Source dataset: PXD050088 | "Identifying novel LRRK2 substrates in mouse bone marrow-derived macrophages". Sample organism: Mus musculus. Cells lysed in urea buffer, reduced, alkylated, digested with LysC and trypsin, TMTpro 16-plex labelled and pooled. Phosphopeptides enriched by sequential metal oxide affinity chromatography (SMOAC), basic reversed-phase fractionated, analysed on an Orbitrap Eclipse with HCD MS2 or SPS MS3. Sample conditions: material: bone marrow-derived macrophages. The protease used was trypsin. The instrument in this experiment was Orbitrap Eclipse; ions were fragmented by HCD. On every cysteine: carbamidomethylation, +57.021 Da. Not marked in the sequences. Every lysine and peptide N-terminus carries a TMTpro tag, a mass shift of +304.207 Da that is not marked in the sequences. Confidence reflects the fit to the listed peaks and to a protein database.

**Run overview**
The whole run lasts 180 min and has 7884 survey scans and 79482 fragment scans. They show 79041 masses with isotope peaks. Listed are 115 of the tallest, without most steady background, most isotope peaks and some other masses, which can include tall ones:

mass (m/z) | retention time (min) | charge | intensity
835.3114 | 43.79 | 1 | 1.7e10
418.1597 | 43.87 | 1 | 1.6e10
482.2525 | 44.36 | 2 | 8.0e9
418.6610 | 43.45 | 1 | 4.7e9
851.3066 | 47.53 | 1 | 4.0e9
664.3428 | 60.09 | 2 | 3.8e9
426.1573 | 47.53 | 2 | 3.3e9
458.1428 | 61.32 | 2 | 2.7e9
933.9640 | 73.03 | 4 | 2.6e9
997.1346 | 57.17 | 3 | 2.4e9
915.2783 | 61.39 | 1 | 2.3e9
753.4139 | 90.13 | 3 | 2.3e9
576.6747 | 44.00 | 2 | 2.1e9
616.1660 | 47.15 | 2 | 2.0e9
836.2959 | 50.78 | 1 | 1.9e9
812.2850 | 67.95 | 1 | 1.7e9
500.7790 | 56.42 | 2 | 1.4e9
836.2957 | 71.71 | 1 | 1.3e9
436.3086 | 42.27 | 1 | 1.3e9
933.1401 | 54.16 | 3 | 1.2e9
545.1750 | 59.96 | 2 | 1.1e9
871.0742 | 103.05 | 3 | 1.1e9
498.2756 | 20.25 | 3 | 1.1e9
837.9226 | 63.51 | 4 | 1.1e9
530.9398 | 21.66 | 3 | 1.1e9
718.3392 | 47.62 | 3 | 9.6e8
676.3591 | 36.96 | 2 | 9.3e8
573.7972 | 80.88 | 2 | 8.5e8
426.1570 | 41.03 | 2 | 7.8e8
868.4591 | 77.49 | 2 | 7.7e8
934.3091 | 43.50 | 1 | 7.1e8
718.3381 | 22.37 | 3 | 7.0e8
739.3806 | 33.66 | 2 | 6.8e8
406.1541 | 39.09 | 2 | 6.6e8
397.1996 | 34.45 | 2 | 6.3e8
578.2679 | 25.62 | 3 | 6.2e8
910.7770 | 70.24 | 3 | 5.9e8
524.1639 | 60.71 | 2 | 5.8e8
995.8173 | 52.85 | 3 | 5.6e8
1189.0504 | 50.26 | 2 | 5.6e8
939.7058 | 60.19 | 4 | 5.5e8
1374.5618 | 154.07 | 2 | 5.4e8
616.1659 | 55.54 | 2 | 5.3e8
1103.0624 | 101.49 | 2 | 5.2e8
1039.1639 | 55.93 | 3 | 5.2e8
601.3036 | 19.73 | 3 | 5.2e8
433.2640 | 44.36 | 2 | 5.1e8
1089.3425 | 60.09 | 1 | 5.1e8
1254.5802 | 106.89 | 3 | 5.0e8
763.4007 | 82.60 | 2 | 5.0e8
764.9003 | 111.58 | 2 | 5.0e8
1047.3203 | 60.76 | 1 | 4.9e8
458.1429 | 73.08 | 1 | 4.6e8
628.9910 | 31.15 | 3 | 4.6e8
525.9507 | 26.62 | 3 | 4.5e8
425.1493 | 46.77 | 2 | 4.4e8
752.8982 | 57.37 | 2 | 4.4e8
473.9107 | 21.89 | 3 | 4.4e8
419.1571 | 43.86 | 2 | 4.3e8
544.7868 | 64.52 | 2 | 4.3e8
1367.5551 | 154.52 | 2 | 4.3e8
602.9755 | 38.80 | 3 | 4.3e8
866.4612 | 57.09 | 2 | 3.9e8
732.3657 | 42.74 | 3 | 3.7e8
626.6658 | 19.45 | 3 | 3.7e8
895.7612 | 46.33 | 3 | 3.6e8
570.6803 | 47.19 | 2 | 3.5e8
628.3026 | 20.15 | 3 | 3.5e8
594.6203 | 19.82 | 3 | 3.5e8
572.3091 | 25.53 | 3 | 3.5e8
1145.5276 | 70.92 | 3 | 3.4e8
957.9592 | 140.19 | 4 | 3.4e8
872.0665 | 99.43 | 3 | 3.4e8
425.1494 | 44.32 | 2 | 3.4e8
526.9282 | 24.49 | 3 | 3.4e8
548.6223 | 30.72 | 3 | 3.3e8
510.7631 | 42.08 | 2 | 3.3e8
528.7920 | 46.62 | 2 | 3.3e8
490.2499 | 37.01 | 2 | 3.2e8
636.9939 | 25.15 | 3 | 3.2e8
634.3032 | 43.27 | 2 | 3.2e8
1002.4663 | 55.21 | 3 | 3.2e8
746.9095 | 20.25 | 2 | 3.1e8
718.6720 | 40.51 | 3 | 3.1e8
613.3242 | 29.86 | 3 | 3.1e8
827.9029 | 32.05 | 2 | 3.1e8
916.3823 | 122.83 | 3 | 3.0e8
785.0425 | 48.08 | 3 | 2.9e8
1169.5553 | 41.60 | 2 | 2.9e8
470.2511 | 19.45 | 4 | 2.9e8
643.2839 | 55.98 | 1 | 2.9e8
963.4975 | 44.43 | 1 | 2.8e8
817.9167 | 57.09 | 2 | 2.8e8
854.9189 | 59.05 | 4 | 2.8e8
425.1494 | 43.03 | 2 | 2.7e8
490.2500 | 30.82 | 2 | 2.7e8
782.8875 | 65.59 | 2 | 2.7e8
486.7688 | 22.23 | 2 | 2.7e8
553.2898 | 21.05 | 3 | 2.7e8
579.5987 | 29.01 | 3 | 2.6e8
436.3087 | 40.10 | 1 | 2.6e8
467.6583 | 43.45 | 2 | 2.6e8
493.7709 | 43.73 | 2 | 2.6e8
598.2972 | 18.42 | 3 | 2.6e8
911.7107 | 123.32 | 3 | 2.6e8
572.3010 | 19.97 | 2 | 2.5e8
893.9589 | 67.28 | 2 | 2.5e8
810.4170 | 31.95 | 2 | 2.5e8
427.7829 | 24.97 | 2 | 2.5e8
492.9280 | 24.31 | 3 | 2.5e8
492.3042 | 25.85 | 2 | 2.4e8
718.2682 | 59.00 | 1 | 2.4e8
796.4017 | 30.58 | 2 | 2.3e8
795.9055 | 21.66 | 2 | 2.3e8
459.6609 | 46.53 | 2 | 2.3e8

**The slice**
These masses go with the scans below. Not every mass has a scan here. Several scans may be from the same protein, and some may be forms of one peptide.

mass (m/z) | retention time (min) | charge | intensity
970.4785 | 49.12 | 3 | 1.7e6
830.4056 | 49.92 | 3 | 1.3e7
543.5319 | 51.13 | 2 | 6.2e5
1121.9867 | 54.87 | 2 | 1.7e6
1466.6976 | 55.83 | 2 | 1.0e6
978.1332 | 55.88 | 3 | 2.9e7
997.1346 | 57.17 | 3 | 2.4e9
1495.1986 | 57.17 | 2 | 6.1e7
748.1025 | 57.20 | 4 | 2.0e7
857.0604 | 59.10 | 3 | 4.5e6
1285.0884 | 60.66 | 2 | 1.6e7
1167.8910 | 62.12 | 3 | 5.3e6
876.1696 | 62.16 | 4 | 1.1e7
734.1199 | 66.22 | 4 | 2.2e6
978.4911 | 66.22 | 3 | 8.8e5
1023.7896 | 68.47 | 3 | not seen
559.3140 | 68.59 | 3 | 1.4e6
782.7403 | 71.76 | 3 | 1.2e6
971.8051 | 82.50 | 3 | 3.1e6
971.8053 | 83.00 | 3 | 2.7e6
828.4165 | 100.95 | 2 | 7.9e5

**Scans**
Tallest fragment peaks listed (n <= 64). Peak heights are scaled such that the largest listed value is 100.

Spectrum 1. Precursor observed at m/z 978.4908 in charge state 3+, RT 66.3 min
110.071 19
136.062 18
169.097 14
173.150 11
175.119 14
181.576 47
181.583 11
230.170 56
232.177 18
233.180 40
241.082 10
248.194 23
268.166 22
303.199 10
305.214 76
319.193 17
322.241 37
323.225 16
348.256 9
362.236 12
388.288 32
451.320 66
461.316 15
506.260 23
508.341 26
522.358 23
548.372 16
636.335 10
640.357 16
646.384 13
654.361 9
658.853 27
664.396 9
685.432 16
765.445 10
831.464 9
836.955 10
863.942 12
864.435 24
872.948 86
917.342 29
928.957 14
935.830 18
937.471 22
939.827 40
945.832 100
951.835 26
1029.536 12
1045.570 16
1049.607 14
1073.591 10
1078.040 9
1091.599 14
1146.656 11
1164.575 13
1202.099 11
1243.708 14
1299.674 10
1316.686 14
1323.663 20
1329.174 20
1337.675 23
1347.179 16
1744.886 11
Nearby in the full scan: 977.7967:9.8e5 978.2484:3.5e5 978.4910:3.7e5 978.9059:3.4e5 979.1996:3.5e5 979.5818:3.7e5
Rank 1: RQAQQERDELADEIANSS(+79.97)GK
Conf.: 65%
Not ruled out: RQAQQERDELADEIANS(+79.97)SGK - 20%
Fragment assignments for the leading candidate: 305.214 (tag ion), 451.320 (y1), 461.316 (b1), 508.341 (y2), 658.853 (b8++), 664.396 (y4-H3PO4), 863.942 (b12-H2O++), 864.435 (b12-NH3++), 872.948 (b12++), 928.957 (b13-NH3++), 937.471 (b13++), 945.832 (precursor-H3PO4+++), 1029.536 (b15++), 1045.570 (b6), 1078.040 (b16-NH3++), 1091.599 (y8-H3PO4), 1164.575 (b18-H3PO4++), 1299.674 (b8-NH3), 1744.886 (b12)

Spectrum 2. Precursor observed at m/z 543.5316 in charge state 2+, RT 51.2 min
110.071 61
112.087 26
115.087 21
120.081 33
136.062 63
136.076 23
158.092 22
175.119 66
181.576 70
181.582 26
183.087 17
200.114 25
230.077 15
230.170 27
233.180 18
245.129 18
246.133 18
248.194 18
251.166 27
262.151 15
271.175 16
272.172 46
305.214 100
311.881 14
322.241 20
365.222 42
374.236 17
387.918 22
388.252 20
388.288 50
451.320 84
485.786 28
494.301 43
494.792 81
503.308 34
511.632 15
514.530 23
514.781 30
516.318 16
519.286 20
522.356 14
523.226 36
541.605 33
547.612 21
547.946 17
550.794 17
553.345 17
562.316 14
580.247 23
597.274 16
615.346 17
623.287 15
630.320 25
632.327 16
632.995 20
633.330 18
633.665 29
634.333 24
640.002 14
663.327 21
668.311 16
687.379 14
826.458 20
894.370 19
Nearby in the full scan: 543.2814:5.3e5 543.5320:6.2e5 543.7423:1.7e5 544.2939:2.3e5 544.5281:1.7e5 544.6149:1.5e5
Rank 1: unassigned

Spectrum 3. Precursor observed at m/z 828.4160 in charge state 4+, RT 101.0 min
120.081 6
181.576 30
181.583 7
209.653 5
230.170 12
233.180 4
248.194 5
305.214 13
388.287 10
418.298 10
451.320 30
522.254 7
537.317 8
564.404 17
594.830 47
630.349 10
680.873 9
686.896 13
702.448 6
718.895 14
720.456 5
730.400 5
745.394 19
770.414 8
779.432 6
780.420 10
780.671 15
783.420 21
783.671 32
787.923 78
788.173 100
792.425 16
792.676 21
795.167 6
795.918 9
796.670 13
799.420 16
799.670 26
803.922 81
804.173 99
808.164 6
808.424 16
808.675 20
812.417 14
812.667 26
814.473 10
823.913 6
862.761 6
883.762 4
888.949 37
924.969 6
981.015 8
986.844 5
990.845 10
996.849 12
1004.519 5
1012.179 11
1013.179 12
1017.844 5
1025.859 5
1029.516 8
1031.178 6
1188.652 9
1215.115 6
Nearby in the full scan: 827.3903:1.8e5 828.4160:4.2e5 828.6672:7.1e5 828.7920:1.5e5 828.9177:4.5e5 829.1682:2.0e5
Rank 1: LQRELEDATETADAM(+15.99)NREVSS(+79.97)LK
Conf.: 55%
Not ruled out: LQRELEDATETADAM(+15.99)NREVS(+79.97)SLK - 45%
Fragment assignments for the leading candidate: 305.214 (tag ion), 418.298 (b1), 451.320 (y1), 537.317 (b6++), 564.404 (y2), 594.830 (b7++), 630.349 (b8++), 680.873 (b9++), 718.895 (y10-H3PO4++), 720.456 (y4-H3PO4), 745.394 (b10++), 795.918 (b11++), 803.922 (precursor-H3PO4++++), 804.173 (precursor-H3PO4++++ isotope), 812.417 (precursor-CH4SO++++), 812.667 (precursor-CH4SO++++ isotope), 814.473 (b4-NH3), 823.913 (precursor-H2O++++), 888.949 (b13++), 1029.516 (y6-NH3), 1188.652 (b7)

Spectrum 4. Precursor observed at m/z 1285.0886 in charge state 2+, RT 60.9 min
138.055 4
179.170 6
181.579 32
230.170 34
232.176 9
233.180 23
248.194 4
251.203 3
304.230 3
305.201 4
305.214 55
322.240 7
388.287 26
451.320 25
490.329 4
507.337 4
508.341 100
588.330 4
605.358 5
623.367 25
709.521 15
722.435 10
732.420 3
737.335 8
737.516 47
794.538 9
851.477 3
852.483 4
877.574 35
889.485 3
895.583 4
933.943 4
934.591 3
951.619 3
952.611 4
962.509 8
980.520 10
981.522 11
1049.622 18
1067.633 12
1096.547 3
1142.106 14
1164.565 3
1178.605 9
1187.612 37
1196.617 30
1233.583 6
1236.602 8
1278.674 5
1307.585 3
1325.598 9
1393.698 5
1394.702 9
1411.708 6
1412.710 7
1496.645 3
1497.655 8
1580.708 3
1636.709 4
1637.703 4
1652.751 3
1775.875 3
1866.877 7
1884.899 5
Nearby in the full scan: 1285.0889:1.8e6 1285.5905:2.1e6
Rank 1: KGT(+79.97)GDCS(+79.97)DEEVDGK
Conf.: 99%
Fragment assignments: 305.214 (tag ion), 451.320 (y1), 490.329 (y2-H2O), 508.341 (y2), 605.358 (y3-H2O), 623.367 (y3), 709.521 (a1), 722.435 (y4), 737.516 (b1), 794.538 (b2), 851.477 (y5), 877.574 (b3-H3PO4), 934.591 (b4-H3PO4), 962.509 (y6-H2O), 980.520 (y6), 981.522 (y6 isotope), 1049.622 (b5-H3PO4), 1164.565 (y8-H3PO4), 1496.645 (y11-H3PO4)

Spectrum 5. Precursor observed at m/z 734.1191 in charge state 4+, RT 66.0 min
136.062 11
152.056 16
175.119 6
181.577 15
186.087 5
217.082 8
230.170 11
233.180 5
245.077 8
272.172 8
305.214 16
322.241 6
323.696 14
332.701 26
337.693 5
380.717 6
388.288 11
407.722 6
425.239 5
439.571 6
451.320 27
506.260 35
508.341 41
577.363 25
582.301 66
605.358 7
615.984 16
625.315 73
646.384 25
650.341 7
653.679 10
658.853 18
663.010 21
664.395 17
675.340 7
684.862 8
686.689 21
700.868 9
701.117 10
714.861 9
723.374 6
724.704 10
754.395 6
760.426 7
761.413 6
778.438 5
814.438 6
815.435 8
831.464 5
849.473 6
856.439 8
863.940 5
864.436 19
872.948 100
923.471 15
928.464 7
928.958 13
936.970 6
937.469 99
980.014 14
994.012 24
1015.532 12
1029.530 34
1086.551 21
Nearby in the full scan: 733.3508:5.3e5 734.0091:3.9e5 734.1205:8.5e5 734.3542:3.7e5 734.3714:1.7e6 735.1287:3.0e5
Rank 1: RQAQQERDELADEIANSS(+79.97)GK
Conf.: 98%
Fragment assignments: 186.087 (internal AN), 217.082 (internal DE-CO), 245.077 (internal DE), 305.214 (tag ion), 332.701 (y4-H3PO4++), 425.239 (y6-H3PO4++), 439.571 (b8+++), 451.320 (y1), 508.341 (y2), 577.363 (y3-H3PO4), 582.301 (b12+++), 625.315 (b13+++), 650.341 (b8-NH3++), 658.853 (b8++), 663.010 (b14+++), 664.395 (y4-H3PO4), 675.340 (y3), 686.689 (b15+++), 714.861 (b9-NH3++), 723.374 (b9++), 724.704 (b16+++), 778.438 (y5-H3PO4), 815.435 (b11++), 849.473 (y6-H3PO4), 863.940 (b12-H2O++), 864.436 (b12-NH3++), 872.948 (b12++), 928.464 (b13-H2O++), 928.958 (b13-NH3++), 937.469 (b13++), 994.012 (b14++), 1029.530 (b15++), 1086.551 (b16++)

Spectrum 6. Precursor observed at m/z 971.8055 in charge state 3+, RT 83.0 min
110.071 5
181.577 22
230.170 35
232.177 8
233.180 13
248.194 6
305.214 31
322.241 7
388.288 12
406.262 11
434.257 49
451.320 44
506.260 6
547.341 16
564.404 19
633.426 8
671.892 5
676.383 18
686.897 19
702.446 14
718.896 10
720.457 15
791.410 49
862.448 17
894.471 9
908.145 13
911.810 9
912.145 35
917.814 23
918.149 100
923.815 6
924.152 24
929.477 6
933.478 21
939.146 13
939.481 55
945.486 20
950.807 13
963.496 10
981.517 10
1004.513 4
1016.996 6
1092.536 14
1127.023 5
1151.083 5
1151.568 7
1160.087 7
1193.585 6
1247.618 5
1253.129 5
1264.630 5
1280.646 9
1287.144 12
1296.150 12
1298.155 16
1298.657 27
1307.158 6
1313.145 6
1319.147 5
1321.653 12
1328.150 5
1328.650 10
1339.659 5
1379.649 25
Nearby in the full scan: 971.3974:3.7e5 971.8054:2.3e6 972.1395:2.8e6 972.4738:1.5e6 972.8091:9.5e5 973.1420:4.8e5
Rank 1: ELEDATETADAM(+15.99)NREVSS(+79.97)LK
Conf.: 80%
Not ruled out: ELEDATETADAM(+15.99)NREVS(+79.97)SLK - 15%
Fragment assignments for the leading candidate: 305.214 (tag ion), 406.262 (a1), 434.257 (b1), 451.320 (y1), 547.341 (b2), 564.404 (y2), 633.426 (y3-H3PO4), 676.383 (b3), 718.896 (y10-H3PO4++), 720.457 (y4-H3PO4), 791.410 (b4), 862.448 (b5), 939.146 (precursor-H3PO4+++), 945.486 (b6-H2O), 963.496 (b6), 1092.536 (b7), 1193.585 (b8), 1264.630 (b9), 1379.649 (b10)

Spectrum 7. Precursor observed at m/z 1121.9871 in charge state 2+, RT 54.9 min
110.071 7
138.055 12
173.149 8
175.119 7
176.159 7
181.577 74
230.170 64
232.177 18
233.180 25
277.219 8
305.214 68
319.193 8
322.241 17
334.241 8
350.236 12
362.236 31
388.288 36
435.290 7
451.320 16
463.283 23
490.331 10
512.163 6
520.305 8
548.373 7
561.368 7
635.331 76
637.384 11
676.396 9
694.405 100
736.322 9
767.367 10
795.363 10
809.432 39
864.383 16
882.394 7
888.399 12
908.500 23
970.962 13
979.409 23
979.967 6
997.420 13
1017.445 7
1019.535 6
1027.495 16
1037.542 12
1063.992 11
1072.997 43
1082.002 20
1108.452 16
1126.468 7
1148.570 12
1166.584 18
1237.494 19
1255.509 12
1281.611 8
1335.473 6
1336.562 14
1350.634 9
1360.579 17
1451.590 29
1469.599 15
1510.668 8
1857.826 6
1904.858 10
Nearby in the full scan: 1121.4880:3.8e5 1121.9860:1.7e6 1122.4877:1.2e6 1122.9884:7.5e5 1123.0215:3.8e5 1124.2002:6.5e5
Rank 1: GTGDCS(+79.97)DEEVDGKAD
Conf.: 99%
Fragment assignments: 305.214 (tag ion), 334.241 (a1), 362.236 (b1), 435.290 (a2), 463.283 (b2), 490.331 (internal GK), 520.305 (b3), 561.368 (internal GKA), 635.331 (b4), 637.384 (y3), 676.396 (y4-H2O), 694.405 (y4), 767.367 (a5), 795.363 (b5), 809.432 (y5), 864.383 (b6-H3PO4), 908.500 (y6), 970.962 (b13-H3PO4++), 979.409 (b7-H3PO4), 1019.535 (y7-H2O), 1037.542 (y7), 1072.997 (precursor-H3PO4++), 1108.452 (b8-H3PO4), 1148.570 (y8-H2O), 1166.584 (y8), 1237.494 (b9-H3PO4), 1281.611 (y9), 1335.473 (b9), 1336.562 (b10-H3PO4), 1350.634 (y10-H3PO4), 1451.590 (b11-H3PO4), 1510.668 (y11-H3PO4)

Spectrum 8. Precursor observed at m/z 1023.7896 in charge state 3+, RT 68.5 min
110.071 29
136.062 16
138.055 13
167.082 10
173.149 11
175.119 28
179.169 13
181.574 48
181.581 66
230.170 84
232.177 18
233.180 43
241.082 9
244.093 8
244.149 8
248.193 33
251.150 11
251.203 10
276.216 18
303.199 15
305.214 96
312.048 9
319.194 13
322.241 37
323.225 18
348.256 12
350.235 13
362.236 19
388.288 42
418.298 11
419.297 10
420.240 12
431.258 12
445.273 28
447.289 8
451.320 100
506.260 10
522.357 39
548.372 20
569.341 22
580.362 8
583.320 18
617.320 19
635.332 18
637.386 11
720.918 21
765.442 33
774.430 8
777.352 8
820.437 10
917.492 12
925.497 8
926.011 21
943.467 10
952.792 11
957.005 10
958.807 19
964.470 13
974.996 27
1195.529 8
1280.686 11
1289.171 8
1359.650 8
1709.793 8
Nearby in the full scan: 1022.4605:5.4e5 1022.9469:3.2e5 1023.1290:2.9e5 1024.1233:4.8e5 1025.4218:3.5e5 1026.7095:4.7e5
Rank 1: GT(+79.97)GDCS(+79.97)DEEVDGKADGADAK
Conf.: 99%
Fragment assignments: 244.093 (internal ADG), 305.214 (tag ion), 319.194 (y3++), 362.236 (b1), 445.273 (b2-H3PO4), 451.320 (y1), 522.357 (y2), 617.320 (b4-H3PO4), 637.386 (y3), 720.918 (y9++), 765.442 (y5), 777.352 (b5-H3PO4), 957.005 (y13++)

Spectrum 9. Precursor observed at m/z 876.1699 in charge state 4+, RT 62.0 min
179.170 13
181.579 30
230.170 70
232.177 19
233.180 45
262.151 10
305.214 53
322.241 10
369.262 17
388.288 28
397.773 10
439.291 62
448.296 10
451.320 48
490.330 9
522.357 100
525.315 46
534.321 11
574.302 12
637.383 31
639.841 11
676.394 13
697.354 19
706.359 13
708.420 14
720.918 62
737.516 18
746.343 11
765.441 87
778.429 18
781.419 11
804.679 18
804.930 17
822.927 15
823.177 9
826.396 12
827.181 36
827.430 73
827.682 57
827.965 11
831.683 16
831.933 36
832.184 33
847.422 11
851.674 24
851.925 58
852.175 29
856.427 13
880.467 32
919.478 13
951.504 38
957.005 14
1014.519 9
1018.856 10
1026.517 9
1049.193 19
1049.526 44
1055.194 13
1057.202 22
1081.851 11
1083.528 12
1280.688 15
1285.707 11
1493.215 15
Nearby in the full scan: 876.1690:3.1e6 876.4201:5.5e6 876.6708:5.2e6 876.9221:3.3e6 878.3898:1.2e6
Against scan 8, this peptide measures about 432.30 Da heavier. Recurring here: that scan's y1, y2, y3, y5, y9++ and y13++.
Rank 1: KGT(+79.97)GDCS(+79.97)DEEVDGKADGADAK
Conf.: 99%
Fragment assignments: 305.214 (tag ion), 369.262 (b1++), 397.773 (b2++), 439.291 (b3-H3PO4++), 451.320 (y1), 522.357 (y2), 525.315 (b5-H3PO4++), 574.302 (b5++), 637.383 (y3), 676.394 (internal DGKA), 708.420 (y4), 720.918 (y9++), 737.516 (b1), 746.343 (b8-H3PO4++), 765.441 (y5), 778.429 (y10++), 827.965 (y11++), 851.674 (precursor-H3PO4++++), 851.925 (precursor-H3PO4++++ isotope), 852.175 (precursor-H3PO4++++ 2nd isotope), 880.467 (y6), 951.504 (y7), 957.005 (y13++), 1014.519 (y14++)

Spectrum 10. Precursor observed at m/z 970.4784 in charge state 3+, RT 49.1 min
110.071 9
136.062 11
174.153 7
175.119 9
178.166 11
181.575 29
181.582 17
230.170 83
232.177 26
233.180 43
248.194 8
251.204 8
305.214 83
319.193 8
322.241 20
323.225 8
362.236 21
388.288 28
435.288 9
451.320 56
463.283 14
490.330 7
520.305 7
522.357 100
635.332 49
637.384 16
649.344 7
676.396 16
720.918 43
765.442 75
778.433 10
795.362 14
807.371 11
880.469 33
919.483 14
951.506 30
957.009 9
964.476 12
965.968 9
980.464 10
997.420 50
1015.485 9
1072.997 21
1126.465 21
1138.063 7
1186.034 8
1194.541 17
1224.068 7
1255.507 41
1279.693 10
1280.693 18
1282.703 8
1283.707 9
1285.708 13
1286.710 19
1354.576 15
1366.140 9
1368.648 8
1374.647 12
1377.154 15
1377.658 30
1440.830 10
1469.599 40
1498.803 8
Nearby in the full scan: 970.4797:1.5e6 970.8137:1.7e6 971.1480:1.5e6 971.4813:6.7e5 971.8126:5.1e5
Relative to scan 8, the neutral mass is about 159.93 Da lighter. Recurring here: scan 8's b1, y1, y2, y3, y3++, y5, y9++ and y13++.
Rank 1: GTGDCSDEEVDGKADGADAK
Conf.: 99%
Fragment assignments: 305.214 (tag ion), 319.193 (y3++), 362.236 (b1), 435.288 (a2), 451.320 (y1), 463.283 (b2), 490.330 (internal GK), 520.305 (b3), 522.357 (y2), 635.332 (b4), 637.384 (y3), 676.396 (internal DGKA), 720.918 (y9++), 765.442 (y5), 778.433 (y10++), 795.362 (b5), 880.469 (y6), 951.506 (y7), 957.009 (y13++), 964.476 (precursor-H2O+++), 997.420 (b7), 1015.485 (b14++), 1072.997 (b15++), 1126.465 (b8), 1138.063 (y16++), 1186.034 (b18-NH3++), 1194.541 (b18++), 1224.068 (y18++), 1255.507 (b9), 1354.576 (b10), 1440.830 (y9), 1469.599 (b11)

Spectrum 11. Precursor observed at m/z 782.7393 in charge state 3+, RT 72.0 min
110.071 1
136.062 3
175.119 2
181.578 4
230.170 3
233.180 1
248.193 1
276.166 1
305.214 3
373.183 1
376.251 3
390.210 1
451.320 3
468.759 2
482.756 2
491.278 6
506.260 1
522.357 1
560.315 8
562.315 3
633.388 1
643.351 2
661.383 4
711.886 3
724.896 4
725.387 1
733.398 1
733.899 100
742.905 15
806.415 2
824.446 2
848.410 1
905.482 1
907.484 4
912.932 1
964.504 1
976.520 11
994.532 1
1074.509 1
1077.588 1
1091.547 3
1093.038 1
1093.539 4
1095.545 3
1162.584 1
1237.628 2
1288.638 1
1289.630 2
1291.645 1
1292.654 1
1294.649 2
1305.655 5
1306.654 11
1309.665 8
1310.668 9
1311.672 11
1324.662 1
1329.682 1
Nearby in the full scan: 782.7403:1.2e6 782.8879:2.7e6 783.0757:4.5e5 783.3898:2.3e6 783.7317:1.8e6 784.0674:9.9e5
Rank 1: NSFREQLEEEEEAK
Conf.: 60%
Fragment assignments: 305.214 (tag ion), 451.320 (y1), 522.357 (y2), 633.388 (y3-H2O), 848.410 (b11++), 912.932 (b12++), 1291.645 (b8-NH3), 1292.654 (b8-NH3 isotope)

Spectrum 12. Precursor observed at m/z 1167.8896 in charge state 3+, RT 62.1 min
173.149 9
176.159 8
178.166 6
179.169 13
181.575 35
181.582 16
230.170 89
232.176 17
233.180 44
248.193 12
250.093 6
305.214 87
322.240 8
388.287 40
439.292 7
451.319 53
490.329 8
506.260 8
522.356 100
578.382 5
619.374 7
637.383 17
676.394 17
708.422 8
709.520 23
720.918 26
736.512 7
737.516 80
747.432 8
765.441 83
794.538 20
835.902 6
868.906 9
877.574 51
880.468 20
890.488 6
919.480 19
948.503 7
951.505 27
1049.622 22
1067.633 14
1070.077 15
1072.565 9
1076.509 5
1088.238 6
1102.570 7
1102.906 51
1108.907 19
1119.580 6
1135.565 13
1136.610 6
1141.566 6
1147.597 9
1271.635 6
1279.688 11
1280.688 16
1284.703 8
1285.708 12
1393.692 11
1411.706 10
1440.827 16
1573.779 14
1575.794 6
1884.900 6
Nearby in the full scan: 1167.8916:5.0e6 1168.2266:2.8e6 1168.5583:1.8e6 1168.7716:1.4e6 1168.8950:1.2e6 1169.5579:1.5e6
Same neutral mass as scan 9, at another charge and at about the same time. Shared peaks include that scan's y1, y2, y3, y4, y5, y6, y7 and y9++.
Rank 1: KGT(+79.97)GDCS(+79.97)DEEVDGKADGADAK
Conf.: 99%
Fragment assignments: 305.214 (tag ion), 439.292 (b3-H3PO4++), 451.319 (y1), 490.329 (internal GK), 522.356 (y2), 619.374 (y3-H2O), 637.383 (y3), 676.394 (internal DGKA), 708.422 (y4), 709.520 (a1), 720.918 (y9++), 737.516 (b1), 747.432 (y5-H2O), 765.441 (y5), 794.538 (b2), 877.574 (b3-H3PO4), 880.468 (y6), 948.503 (y13-NH3++), 951.505 (y7), 1049.622 (b5-H3PO4), 1147.597 (b5), 1440.827 (y9)

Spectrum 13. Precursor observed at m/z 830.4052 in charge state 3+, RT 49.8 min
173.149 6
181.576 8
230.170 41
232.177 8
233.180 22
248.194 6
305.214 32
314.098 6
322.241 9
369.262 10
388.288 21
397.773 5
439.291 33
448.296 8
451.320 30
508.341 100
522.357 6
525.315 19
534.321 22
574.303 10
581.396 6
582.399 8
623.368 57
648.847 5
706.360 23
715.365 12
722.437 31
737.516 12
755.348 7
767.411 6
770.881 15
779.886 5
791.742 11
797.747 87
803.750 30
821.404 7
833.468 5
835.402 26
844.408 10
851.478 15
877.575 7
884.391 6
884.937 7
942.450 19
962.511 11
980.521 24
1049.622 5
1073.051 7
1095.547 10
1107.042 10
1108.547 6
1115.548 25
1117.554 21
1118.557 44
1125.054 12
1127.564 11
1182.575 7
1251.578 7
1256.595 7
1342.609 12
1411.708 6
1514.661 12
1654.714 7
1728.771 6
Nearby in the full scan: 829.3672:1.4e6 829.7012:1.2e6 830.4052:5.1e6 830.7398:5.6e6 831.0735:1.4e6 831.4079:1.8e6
Compared with scan 4, the neutral mass is about 79.97 Da lighter. The peaks in common include scan 4's b1, y1, y2, y3, y4, y5 and y6.
Rank 1: KGT(+79.97)GDCSDEEVDGK
Conf.: 99%
Fragment assignments: 305.214 (tag ion), 369.262 (b1++), 397.773 (b2++), 439.291 (b3-H3PO4++), 451.320 (y1), 508.341 (y2), 525.315 (b5-H3PO4++), 574.303 (b5++), 623.368 (y3), 648.847 (b7-H3PO4++), 706.360 (b8-H3PO4++), 722.437 (y4), 737.516 (b1), 755.348 (b8++), 770.881 (b9-H3PO4++), 797.747 (precursor-H3PO4+++), 833.468 (y5-H2O), 835.402 (b10-H3PO4++), 851.478 (y5), 877.575 (b3-H3PO4), 884.391 (b10++), 884.937 (b11-H3PO4++), 942.450 (b12-H3PO4++), 962.511 (y6-H2O), 980.521 (y6), 1049.622 (b5-H3PO4), 1095.547 (y7), 1182.575 (y8), 1342.609 (y9), 1411.708 (b8-H3PO4), 1514.661 (y11), 1654.714 (y13-H3PO4)

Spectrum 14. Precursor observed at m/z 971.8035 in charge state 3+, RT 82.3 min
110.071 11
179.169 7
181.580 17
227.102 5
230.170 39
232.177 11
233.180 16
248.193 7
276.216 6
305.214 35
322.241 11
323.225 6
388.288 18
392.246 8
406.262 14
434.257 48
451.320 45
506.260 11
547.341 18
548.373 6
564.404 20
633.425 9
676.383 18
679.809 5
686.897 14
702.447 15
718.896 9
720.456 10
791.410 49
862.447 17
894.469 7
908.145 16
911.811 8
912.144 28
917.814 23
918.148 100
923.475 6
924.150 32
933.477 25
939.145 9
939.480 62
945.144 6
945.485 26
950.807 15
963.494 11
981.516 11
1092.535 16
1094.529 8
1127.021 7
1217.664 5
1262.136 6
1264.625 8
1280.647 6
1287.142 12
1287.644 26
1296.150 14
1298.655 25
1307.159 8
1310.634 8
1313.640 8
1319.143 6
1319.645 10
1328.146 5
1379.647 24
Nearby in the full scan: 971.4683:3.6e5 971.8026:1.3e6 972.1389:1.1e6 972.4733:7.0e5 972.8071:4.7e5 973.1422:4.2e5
Rank 1: ELEDATETADAM(+15.99)NREVSS(+79.97)LK
Conf.: 80%
Not ruled out: ELEDATETADAM(+15.99)NREVS(+79.97)SLK - 20%
Fragment assignments for the leading candidate: 305.214 (tag ion), 406.262 (a1), 434.257 (b1), 451.320 (y1), 547.341 (b2), 564.404 (y2), 633.425 (y3-H3PO4), 676.383 (b3), 718.896 (y10-H3PO4++), 720.456 (y4-H3PO4), 791.410 (b4), 862.447 (b5), 939.145 (precursor-H3PO4+++), 945.485 (b6-H2O), 963.494 (b6), 1092.535 (b7), 1264.625 (b9), 1379.647 (b10)

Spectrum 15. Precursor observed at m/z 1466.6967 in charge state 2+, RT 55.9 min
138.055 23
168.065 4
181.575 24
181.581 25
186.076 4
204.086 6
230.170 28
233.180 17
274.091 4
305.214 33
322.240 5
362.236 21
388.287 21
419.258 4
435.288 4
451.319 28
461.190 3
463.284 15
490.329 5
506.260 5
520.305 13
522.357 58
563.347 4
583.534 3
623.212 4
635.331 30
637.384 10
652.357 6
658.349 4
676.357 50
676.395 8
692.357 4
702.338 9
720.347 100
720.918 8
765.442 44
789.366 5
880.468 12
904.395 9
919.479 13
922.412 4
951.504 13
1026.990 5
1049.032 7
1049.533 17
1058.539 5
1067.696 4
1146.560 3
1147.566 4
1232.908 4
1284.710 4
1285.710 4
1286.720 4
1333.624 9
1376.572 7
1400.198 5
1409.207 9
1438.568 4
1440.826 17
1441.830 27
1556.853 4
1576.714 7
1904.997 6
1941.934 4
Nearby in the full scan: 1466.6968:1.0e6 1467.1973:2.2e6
Against scan 8, this peptide measures about 136.97 Da lighter. Recurring here: scan 8's y1, y2, y3, y5 and y9++.
Rank 1: TGDCS(+79.97)DEEVDGKADGADAK
Conf.: 85%
Fragment assignments: 305.214 (tag ion), 435.288 (a2), 451.319 (y1), 463.284 (b2), 522.357 (y2), 637.384 (y3), 676.395 (internal DGKA), 720.918 (y9++), 765.442 (y5), 880.468 (y6), 951.504 (y7), 1049.032 (y15-H3PO4++), 1440.826 (y9), 1441.830 (y9 isotope)

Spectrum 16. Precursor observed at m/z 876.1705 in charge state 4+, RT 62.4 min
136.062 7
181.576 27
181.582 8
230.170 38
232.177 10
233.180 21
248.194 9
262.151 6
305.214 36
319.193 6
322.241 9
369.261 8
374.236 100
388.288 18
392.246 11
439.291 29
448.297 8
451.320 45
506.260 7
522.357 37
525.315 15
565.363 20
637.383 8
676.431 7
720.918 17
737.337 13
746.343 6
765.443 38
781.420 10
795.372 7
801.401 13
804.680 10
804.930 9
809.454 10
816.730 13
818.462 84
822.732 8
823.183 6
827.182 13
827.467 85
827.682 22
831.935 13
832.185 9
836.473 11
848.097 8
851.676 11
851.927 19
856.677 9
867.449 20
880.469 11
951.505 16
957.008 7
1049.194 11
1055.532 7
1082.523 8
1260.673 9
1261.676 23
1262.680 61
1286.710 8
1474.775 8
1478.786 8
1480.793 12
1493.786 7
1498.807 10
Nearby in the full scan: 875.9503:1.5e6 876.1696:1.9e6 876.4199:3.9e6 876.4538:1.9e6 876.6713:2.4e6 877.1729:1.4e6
The same precursor as scan 9 and at about the same time. The peaks in common include that scan's y1, y2, y3, y5, y6, y7, y9++ and y13++.
Rank 1: KGT(+79.97)GDCS(+79.97)DEEVDGKADGADAK
Conf.: 99%
Fragment assignments: 305.214 (tag ion), 319.193 (y3++), 369.261 (b1++), 439.291 (b3-H3PO4++), 451.320 (y1), 522.357 (y2), 525.315 (b5-H3PO4++), 637.383 (y3), 720.918 (y9++), 746.343 (b8-H3PO4++), 765.443 (y5), 851.676 (precursor-H3PO4++++), 851.927 (precursor-H3PO4++++ isotope), 880.469 (y6), 951.505 (y7), 957.008 (y13++)

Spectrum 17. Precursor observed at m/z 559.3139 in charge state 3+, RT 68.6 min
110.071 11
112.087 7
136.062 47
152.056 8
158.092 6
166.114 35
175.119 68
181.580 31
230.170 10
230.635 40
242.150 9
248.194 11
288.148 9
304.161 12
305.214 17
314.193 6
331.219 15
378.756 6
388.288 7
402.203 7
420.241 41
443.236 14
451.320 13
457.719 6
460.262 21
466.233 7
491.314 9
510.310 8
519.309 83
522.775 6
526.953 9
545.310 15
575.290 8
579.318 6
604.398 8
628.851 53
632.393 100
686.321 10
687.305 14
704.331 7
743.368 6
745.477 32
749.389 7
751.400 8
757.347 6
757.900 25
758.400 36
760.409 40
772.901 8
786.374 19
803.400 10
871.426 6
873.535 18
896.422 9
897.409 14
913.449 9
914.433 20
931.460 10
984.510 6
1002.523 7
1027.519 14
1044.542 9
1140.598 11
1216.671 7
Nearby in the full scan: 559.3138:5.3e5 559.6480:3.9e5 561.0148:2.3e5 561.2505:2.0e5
Rank 1: DVLLQVEDERR
Conf.: 99%
Fragment assignments: 112.087 (immonium R-NH3), 158.092 (y1-NH3), 166.114 (y2++), 175.119 (y1), 230.635 (y3++), 242.150 (internal LQ), 288.148 (y4++), 305.214 (tag ion), 314.193 (y2-NH3), 331.219 (y2), 402.203 (y6++), 420.241 (b1), 443.236 (y3-NH3), 457.719 (y7-NH3++), 460.262 (y3), 466.233 (y7++), 491.314 (a2), 519.309 (b2), 522.775 (y8++), 575.290 (y4), 579.318 (y9++), 604.398 (a3), 628.851 (y10++), 632.393 (b3), 686.321 (y5-H2O), 687.305 (y5-NH3), 704.331 (y5), 745.477 (b4), 786.374 (y6-NH3), 803.400 (y6), 873.535 (b5), 913.449 (y7-H2O), 914.433 (y7-NH3), 931.460 (y7), 1027.519 (y8-NH3), 1044.542 (y8), 1140.598 (y9-NH3), 1216.671 (b8)

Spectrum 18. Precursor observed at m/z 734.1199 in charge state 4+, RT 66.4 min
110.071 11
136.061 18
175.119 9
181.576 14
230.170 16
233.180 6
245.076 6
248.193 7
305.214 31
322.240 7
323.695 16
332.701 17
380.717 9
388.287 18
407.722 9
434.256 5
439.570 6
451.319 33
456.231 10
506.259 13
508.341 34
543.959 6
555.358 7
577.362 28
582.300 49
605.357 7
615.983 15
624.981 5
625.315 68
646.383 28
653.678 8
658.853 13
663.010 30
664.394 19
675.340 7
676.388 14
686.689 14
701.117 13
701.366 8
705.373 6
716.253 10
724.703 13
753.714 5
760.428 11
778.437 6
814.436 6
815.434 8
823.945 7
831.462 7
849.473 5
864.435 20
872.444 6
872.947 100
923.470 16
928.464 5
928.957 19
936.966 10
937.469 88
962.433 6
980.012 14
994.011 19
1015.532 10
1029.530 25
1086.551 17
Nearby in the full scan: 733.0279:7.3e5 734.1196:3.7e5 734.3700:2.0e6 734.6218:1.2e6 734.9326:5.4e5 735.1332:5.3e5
Same precursor as scan 5 and at about the same time. The peaks in common include that scan's b14+++, b15++, b15+++, b16++, b16+++, y1, y2 and y3.
Rank 1: RQAQQERDELADEIANSS(+79.97)GK
Conf.: 95%
Fragment assignments: 245.076 (internal DE), 305.214 (tag ion), 332.701 (y4-H3PO4++), 439.570 (b8+++), 451.319 (y1), 508.341 (y2), 543.959 (b11+++), 577.362 (y3-H3PO4), 582.300 (b12+++), 625.315 (b13+++), 658.853 (b8++), 663.010 (b14+++), 664.394 (y4-H3PO4), 675.340 (y3), 686.689 (b15+++), 724.703 (b16+++), 753.714 (b17+++), 778.437 (y5-H3PO4), 815.434 (b11++), 849.473 (y6-H3PO4), 864.435 (b12-NH3++), 872.947 (b12++), 928.464 (b13-H2O++), 928.957 (b13-NH3++), 937.469 (b13++), 994.011 (b14++), 1029.530 (b15++), 1086.551 (b16++)

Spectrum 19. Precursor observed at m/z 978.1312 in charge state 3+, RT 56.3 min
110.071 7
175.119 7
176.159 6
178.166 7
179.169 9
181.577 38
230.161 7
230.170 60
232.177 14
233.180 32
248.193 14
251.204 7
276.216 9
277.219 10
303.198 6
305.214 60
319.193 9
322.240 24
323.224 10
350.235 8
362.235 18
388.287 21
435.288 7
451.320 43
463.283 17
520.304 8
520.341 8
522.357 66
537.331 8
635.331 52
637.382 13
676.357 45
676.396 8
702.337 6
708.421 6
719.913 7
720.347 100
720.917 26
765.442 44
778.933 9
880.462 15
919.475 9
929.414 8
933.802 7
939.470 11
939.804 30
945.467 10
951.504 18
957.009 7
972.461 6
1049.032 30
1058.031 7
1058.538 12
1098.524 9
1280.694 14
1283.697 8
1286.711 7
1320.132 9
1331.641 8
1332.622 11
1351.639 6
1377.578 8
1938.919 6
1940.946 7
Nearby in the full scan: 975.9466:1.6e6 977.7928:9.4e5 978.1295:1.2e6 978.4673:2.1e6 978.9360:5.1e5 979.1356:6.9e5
Same neutral mass as scan 15, at another charge and at about the same time. Shared peaks include scan 15's b2, y1, y2, y3, y5, y6, y7 and y9++.
Rank 1: TGDCS(+79.97)DEEVDGKADGADAK
Conf.: 98%
Fragment assignments: 305.214 (tag ion), 319.193 (y3++), 435.288 (a2), 451.320 (y1), 463.283 (b2), 522.357 (y2), 637.382 (y3), 676.396 (internal DGKA), 708.421 (y4), 720.917 (y9++), 765.442 (y5), 880.462 (y6), 945.467 (precursor-H3PO4+++), 951.504 (y7), 957.009 (y13++), 1049.032 (y15-H3PO4++)

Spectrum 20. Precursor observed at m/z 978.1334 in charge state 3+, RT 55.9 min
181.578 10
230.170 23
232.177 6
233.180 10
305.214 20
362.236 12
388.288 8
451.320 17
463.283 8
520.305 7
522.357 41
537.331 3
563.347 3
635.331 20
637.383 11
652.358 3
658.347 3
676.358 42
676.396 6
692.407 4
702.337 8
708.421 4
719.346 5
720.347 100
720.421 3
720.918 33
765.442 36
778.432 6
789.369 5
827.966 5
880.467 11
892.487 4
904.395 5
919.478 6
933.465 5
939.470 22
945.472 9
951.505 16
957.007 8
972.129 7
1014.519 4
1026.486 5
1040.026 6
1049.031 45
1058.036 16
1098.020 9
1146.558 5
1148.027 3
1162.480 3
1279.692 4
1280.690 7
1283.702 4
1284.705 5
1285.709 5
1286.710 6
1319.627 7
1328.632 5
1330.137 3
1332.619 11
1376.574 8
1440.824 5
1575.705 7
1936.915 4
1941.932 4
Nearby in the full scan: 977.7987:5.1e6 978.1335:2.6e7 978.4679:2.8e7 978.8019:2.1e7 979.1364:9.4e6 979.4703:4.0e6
The same neutral mass as scan 15, in a different charge state and at about the same time. Shared peaks include scan 15's y1, y2, y3, y5, y6, y7, y9 and y9++.
Rank 1: TGDCS(+79.97)DEEVDGKADGADAK
Conf.: 85%
Fragment assignments: 305.214 (tag ion), 451.320 (y1), 463.283 (b2), 522.357 (y2), 637.383 (y3), 676.396 (internal DGKA), 692.407 (y8++), 708.421 (y4), 720.918 (y9++), 765.442 (y5), 778.432 (y10++), 827.966 (y11++), 880.467 (y6), 892.487 (y12++), 945.472 (precursor-H3PO4+++), 951.505 (y7), 957.007 (y13++), 972.129 (precursor-H2O+++), 1014.519 (y14++), 1049.031 (y15-H3PO4++), 1098.020 (y15++), 1440.824 (y9)

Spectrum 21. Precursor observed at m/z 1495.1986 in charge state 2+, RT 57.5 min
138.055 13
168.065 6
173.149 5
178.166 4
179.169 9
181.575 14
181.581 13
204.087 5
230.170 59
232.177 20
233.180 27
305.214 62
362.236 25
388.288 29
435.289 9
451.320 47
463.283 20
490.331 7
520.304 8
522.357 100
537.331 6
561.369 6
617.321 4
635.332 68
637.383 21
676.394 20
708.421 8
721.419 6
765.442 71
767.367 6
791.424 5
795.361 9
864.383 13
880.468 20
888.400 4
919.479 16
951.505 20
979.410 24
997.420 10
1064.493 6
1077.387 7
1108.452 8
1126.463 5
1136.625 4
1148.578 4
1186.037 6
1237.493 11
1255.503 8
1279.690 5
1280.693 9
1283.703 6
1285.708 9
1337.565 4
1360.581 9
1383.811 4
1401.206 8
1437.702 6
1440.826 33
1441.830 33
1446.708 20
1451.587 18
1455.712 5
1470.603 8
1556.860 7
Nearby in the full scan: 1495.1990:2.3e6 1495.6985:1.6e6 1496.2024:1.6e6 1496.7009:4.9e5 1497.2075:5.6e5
Against scan 8, the neutral mass is about 79.96 Da lighter. Recurring here: scan 8's b1, y1, y2, y3 and y5.
Rank 1: GTGDCS(+79.97)DEEVDGKADGADAK
Conf.: 99%
Fragment assignments: 305.214 (tag ion), 362.236 (b1), 435.289 (a2), 451.320 (y1), 463.283 (b2), 490.331 (internal GK), 520.304 (b3), 522.357 (y2), 561.369 (internal GKA), 617.321 (b4-H2O), 635.332 (b4), 637.383 (y3), 676.394 (internal DGKA), 708.421 (y4), 765.442 (y5), 767.367 (a5), 795.361 (b5), 864.383 (b6-H3PO4), 880.468 (y6), 951.505 (y7), 979.410 (b7-H3PO4), 1077.387 (b7), 1108.452 (b8-H3PO4), 1237.493 (b9-H3PO4), 1383.811 (y8), 1440.826 (y9), 1441.830 (y9 isotope), 1451.587 (b11-H3PO4)

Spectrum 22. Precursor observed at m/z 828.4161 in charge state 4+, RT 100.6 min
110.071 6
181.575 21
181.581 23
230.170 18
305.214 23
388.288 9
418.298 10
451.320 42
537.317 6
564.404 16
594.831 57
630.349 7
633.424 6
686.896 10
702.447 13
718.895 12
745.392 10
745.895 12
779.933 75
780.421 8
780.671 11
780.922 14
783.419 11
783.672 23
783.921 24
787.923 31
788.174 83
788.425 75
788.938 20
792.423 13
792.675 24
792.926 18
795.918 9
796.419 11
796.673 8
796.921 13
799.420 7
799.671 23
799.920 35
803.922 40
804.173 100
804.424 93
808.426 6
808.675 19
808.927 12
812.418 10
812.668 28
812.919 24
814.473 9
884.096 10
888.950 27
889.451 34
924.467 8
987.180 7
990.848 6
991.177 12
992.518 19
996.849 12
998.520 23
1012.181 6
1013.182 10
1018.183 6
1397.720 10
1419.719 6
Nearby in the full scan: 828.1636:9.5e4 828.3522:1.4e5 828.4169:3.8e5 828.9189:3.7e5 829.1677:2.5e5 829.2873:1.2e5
Rank 1: LQRELEDATETADAM(+15.99)NREVSS(+79.97)LK
Conf.: 80%
Not ruled out: LQRELEDATETADAM(+15.99)NREVS(+79.97)SLK - 20%
Fragment assignments for the leading candidate: 305.214 (tag ion), 418.298 (b1), 451.320 (y1), 537.317 (b6++), 564.404 (y2), 594.831 (b7++), 630.349 (b8++), 633.424 (y3-H3PO4), 718.895 (y10-H3PO4++), 745.392 (b10++), 745.895 (b10++ isotope), 795.918 (b11++), 796.419 (b11++ isotope), 796.921 (b11++ 2nd isotope), 803.922 (precursor-H3PO4++++), 804.173 (precursor-H3PO4++++ isotope), 804.424 (precursor-H3PO4++++ 2nd isotope), 812.418 (precursor-CH4SO++++), 812.668 (precursor-CH4SO++++ isotope), 812.919 (precursor-CH4SO++++ 2nd isotope), 814.473 (b4-NH3), 888.950 (b13++), 889.451 (b13++ isotope), 924.467 (b14++)

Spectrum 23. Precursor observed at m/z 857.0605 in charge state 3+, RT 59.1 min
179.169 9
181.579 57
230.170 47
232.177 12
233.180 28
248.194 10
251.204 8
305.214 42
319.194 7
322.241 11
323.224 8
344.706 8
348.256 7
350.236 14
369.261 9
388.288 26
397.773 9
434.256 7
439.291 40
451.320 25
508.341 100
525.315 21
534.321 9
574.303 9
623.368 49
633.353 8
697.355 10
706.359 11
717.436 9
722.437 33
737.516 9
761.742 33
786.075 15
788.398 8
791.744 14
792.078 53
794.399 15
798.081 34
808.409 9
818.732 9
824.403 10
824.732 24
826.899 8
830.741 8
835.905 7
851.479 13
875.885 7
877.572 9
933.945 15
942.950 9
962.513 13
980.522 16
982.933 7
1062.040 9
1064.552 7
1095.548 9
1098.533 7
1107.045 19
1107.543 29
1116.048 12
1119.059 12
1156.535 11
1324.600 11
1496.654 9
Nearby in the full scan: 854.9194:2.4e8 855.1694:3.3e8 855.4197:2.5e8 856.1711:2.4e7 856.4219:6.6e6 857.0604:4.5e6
Same neutral mass as scan 4, at another charge, but 2 min earlier. Recurring here: scan 4's b1, y1, y2, y3, y4, y5 and y6.
Rank 1: KGT(+79.97)GDCS(+79.97)DEEVDGK
Conf.: 99%
Fragment assignments: 305.214 (tag ion), 369.261 (b1++), 397.773 (b2++), 439.291 (b3-H3PO4++), 451.320 (y1), 508.341 (y2), 525.315 (b5-H3PO4++), 574.303 (b5++), 623.368 (y3), 722.437 (y4), 737.516 (b1), 824.403 (precursor-H3PO4+++), 824.732 (precursor-H3PO4+++ isotope), 851.479 (y5), 877.572 (b3-H3PO4), 962.513 (y6-H2O), 980.522 (y6), 1095.548 (y7), 1324.600 (y9-H3PO4), 1496.654 (y11-H3PO4)

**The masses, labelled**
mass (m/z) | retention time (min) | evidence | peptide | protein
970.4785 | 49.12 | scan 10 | GTGDCSDEEVDGKADGADAK | Myh9
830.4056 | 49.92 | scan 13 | KGT(+79.97)GDCSDEEVDGK | Myh9
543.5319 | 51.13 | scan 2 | no label | -
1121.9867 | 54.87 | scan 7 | GTGDCS(+79.97)DEEVDGKAD | Myh9
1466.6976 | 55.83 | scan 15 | TGDCS(+79.97)DEEVDGKADGADAK | Myh9
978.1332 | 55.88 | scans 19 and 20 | TGDCS(+79.97)DEEVDGKADGADAK | Myh9
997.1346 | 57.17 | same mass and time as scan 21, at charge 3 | GTGDCS(+79.97)DEEVDGKADGADAK | Myh9
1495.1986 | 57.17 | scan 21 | GTGDCS(+79.97)DEEVDGKADGADAK | Myh9
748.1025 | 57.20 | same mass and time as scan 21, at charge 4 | GTGDCS(+79.97)DEEVDGKADGADAK | Myh9
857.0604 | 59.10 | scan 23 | KGT(+79.97)GDCS(+79.97)DEEVDGK | Myh9
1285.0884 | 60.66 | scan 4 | KGT(+79.97)GDCS(+79.97)DEEVDGK | Myh9
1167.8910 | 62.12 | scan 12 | KGT(+79.97)GDCS(+79.97)DEEVDGKADGADAK | Myh9
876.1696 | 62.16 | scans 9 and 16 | KGT(+79.97)GDCS(+79.97)DEEVDGKADGADAK | Myh9
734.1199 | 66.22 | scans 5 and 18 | RQAQQERDELADEIANSS(+79.97)GK | Myh9
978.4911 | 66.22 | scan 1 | RQAQQERDELADEIANSS(+79.97)GK (site uncertain) | Myh9
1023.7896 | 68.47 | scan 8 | GT(+79.97)GDCS(+79.97)DEEVDGKADGADAK | Myh9
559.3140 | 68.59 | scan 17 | DVLLQVEDERR | Myh9
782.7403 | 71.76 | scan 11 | NSFREQLEEEEEAK (uncertain) | Myh9, if the peptide is right
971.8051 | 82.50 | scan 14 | ELEDATETADAM(+15.99)NREVSS(+79.97)LK (site uncertain) | Myh9
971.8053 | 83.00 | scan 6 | ELEDATETADAM(+15.99)NREVSS(+79.97)LK (site uncertain) | Myh9
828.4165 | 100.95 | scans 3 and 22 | LQRELEDATETADAM(+15.99)NREVSS(+79.97)LK (site uncertain) | Myh9

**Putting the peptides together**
- Scans 1, 3, 4, 5, 6, 7, 8, 9, 10, 12, 13, 14, 15, 16, 17, 18, 19, 20, 21, 22 and 23: 9 peptides of Myosin-9 (Myh9, Q8VDD5). These scans cover residues 1697-1716, 1846-1856, 1896-1918 and 1937-1957 of its 1960 residues. Scan 11 may belong here too.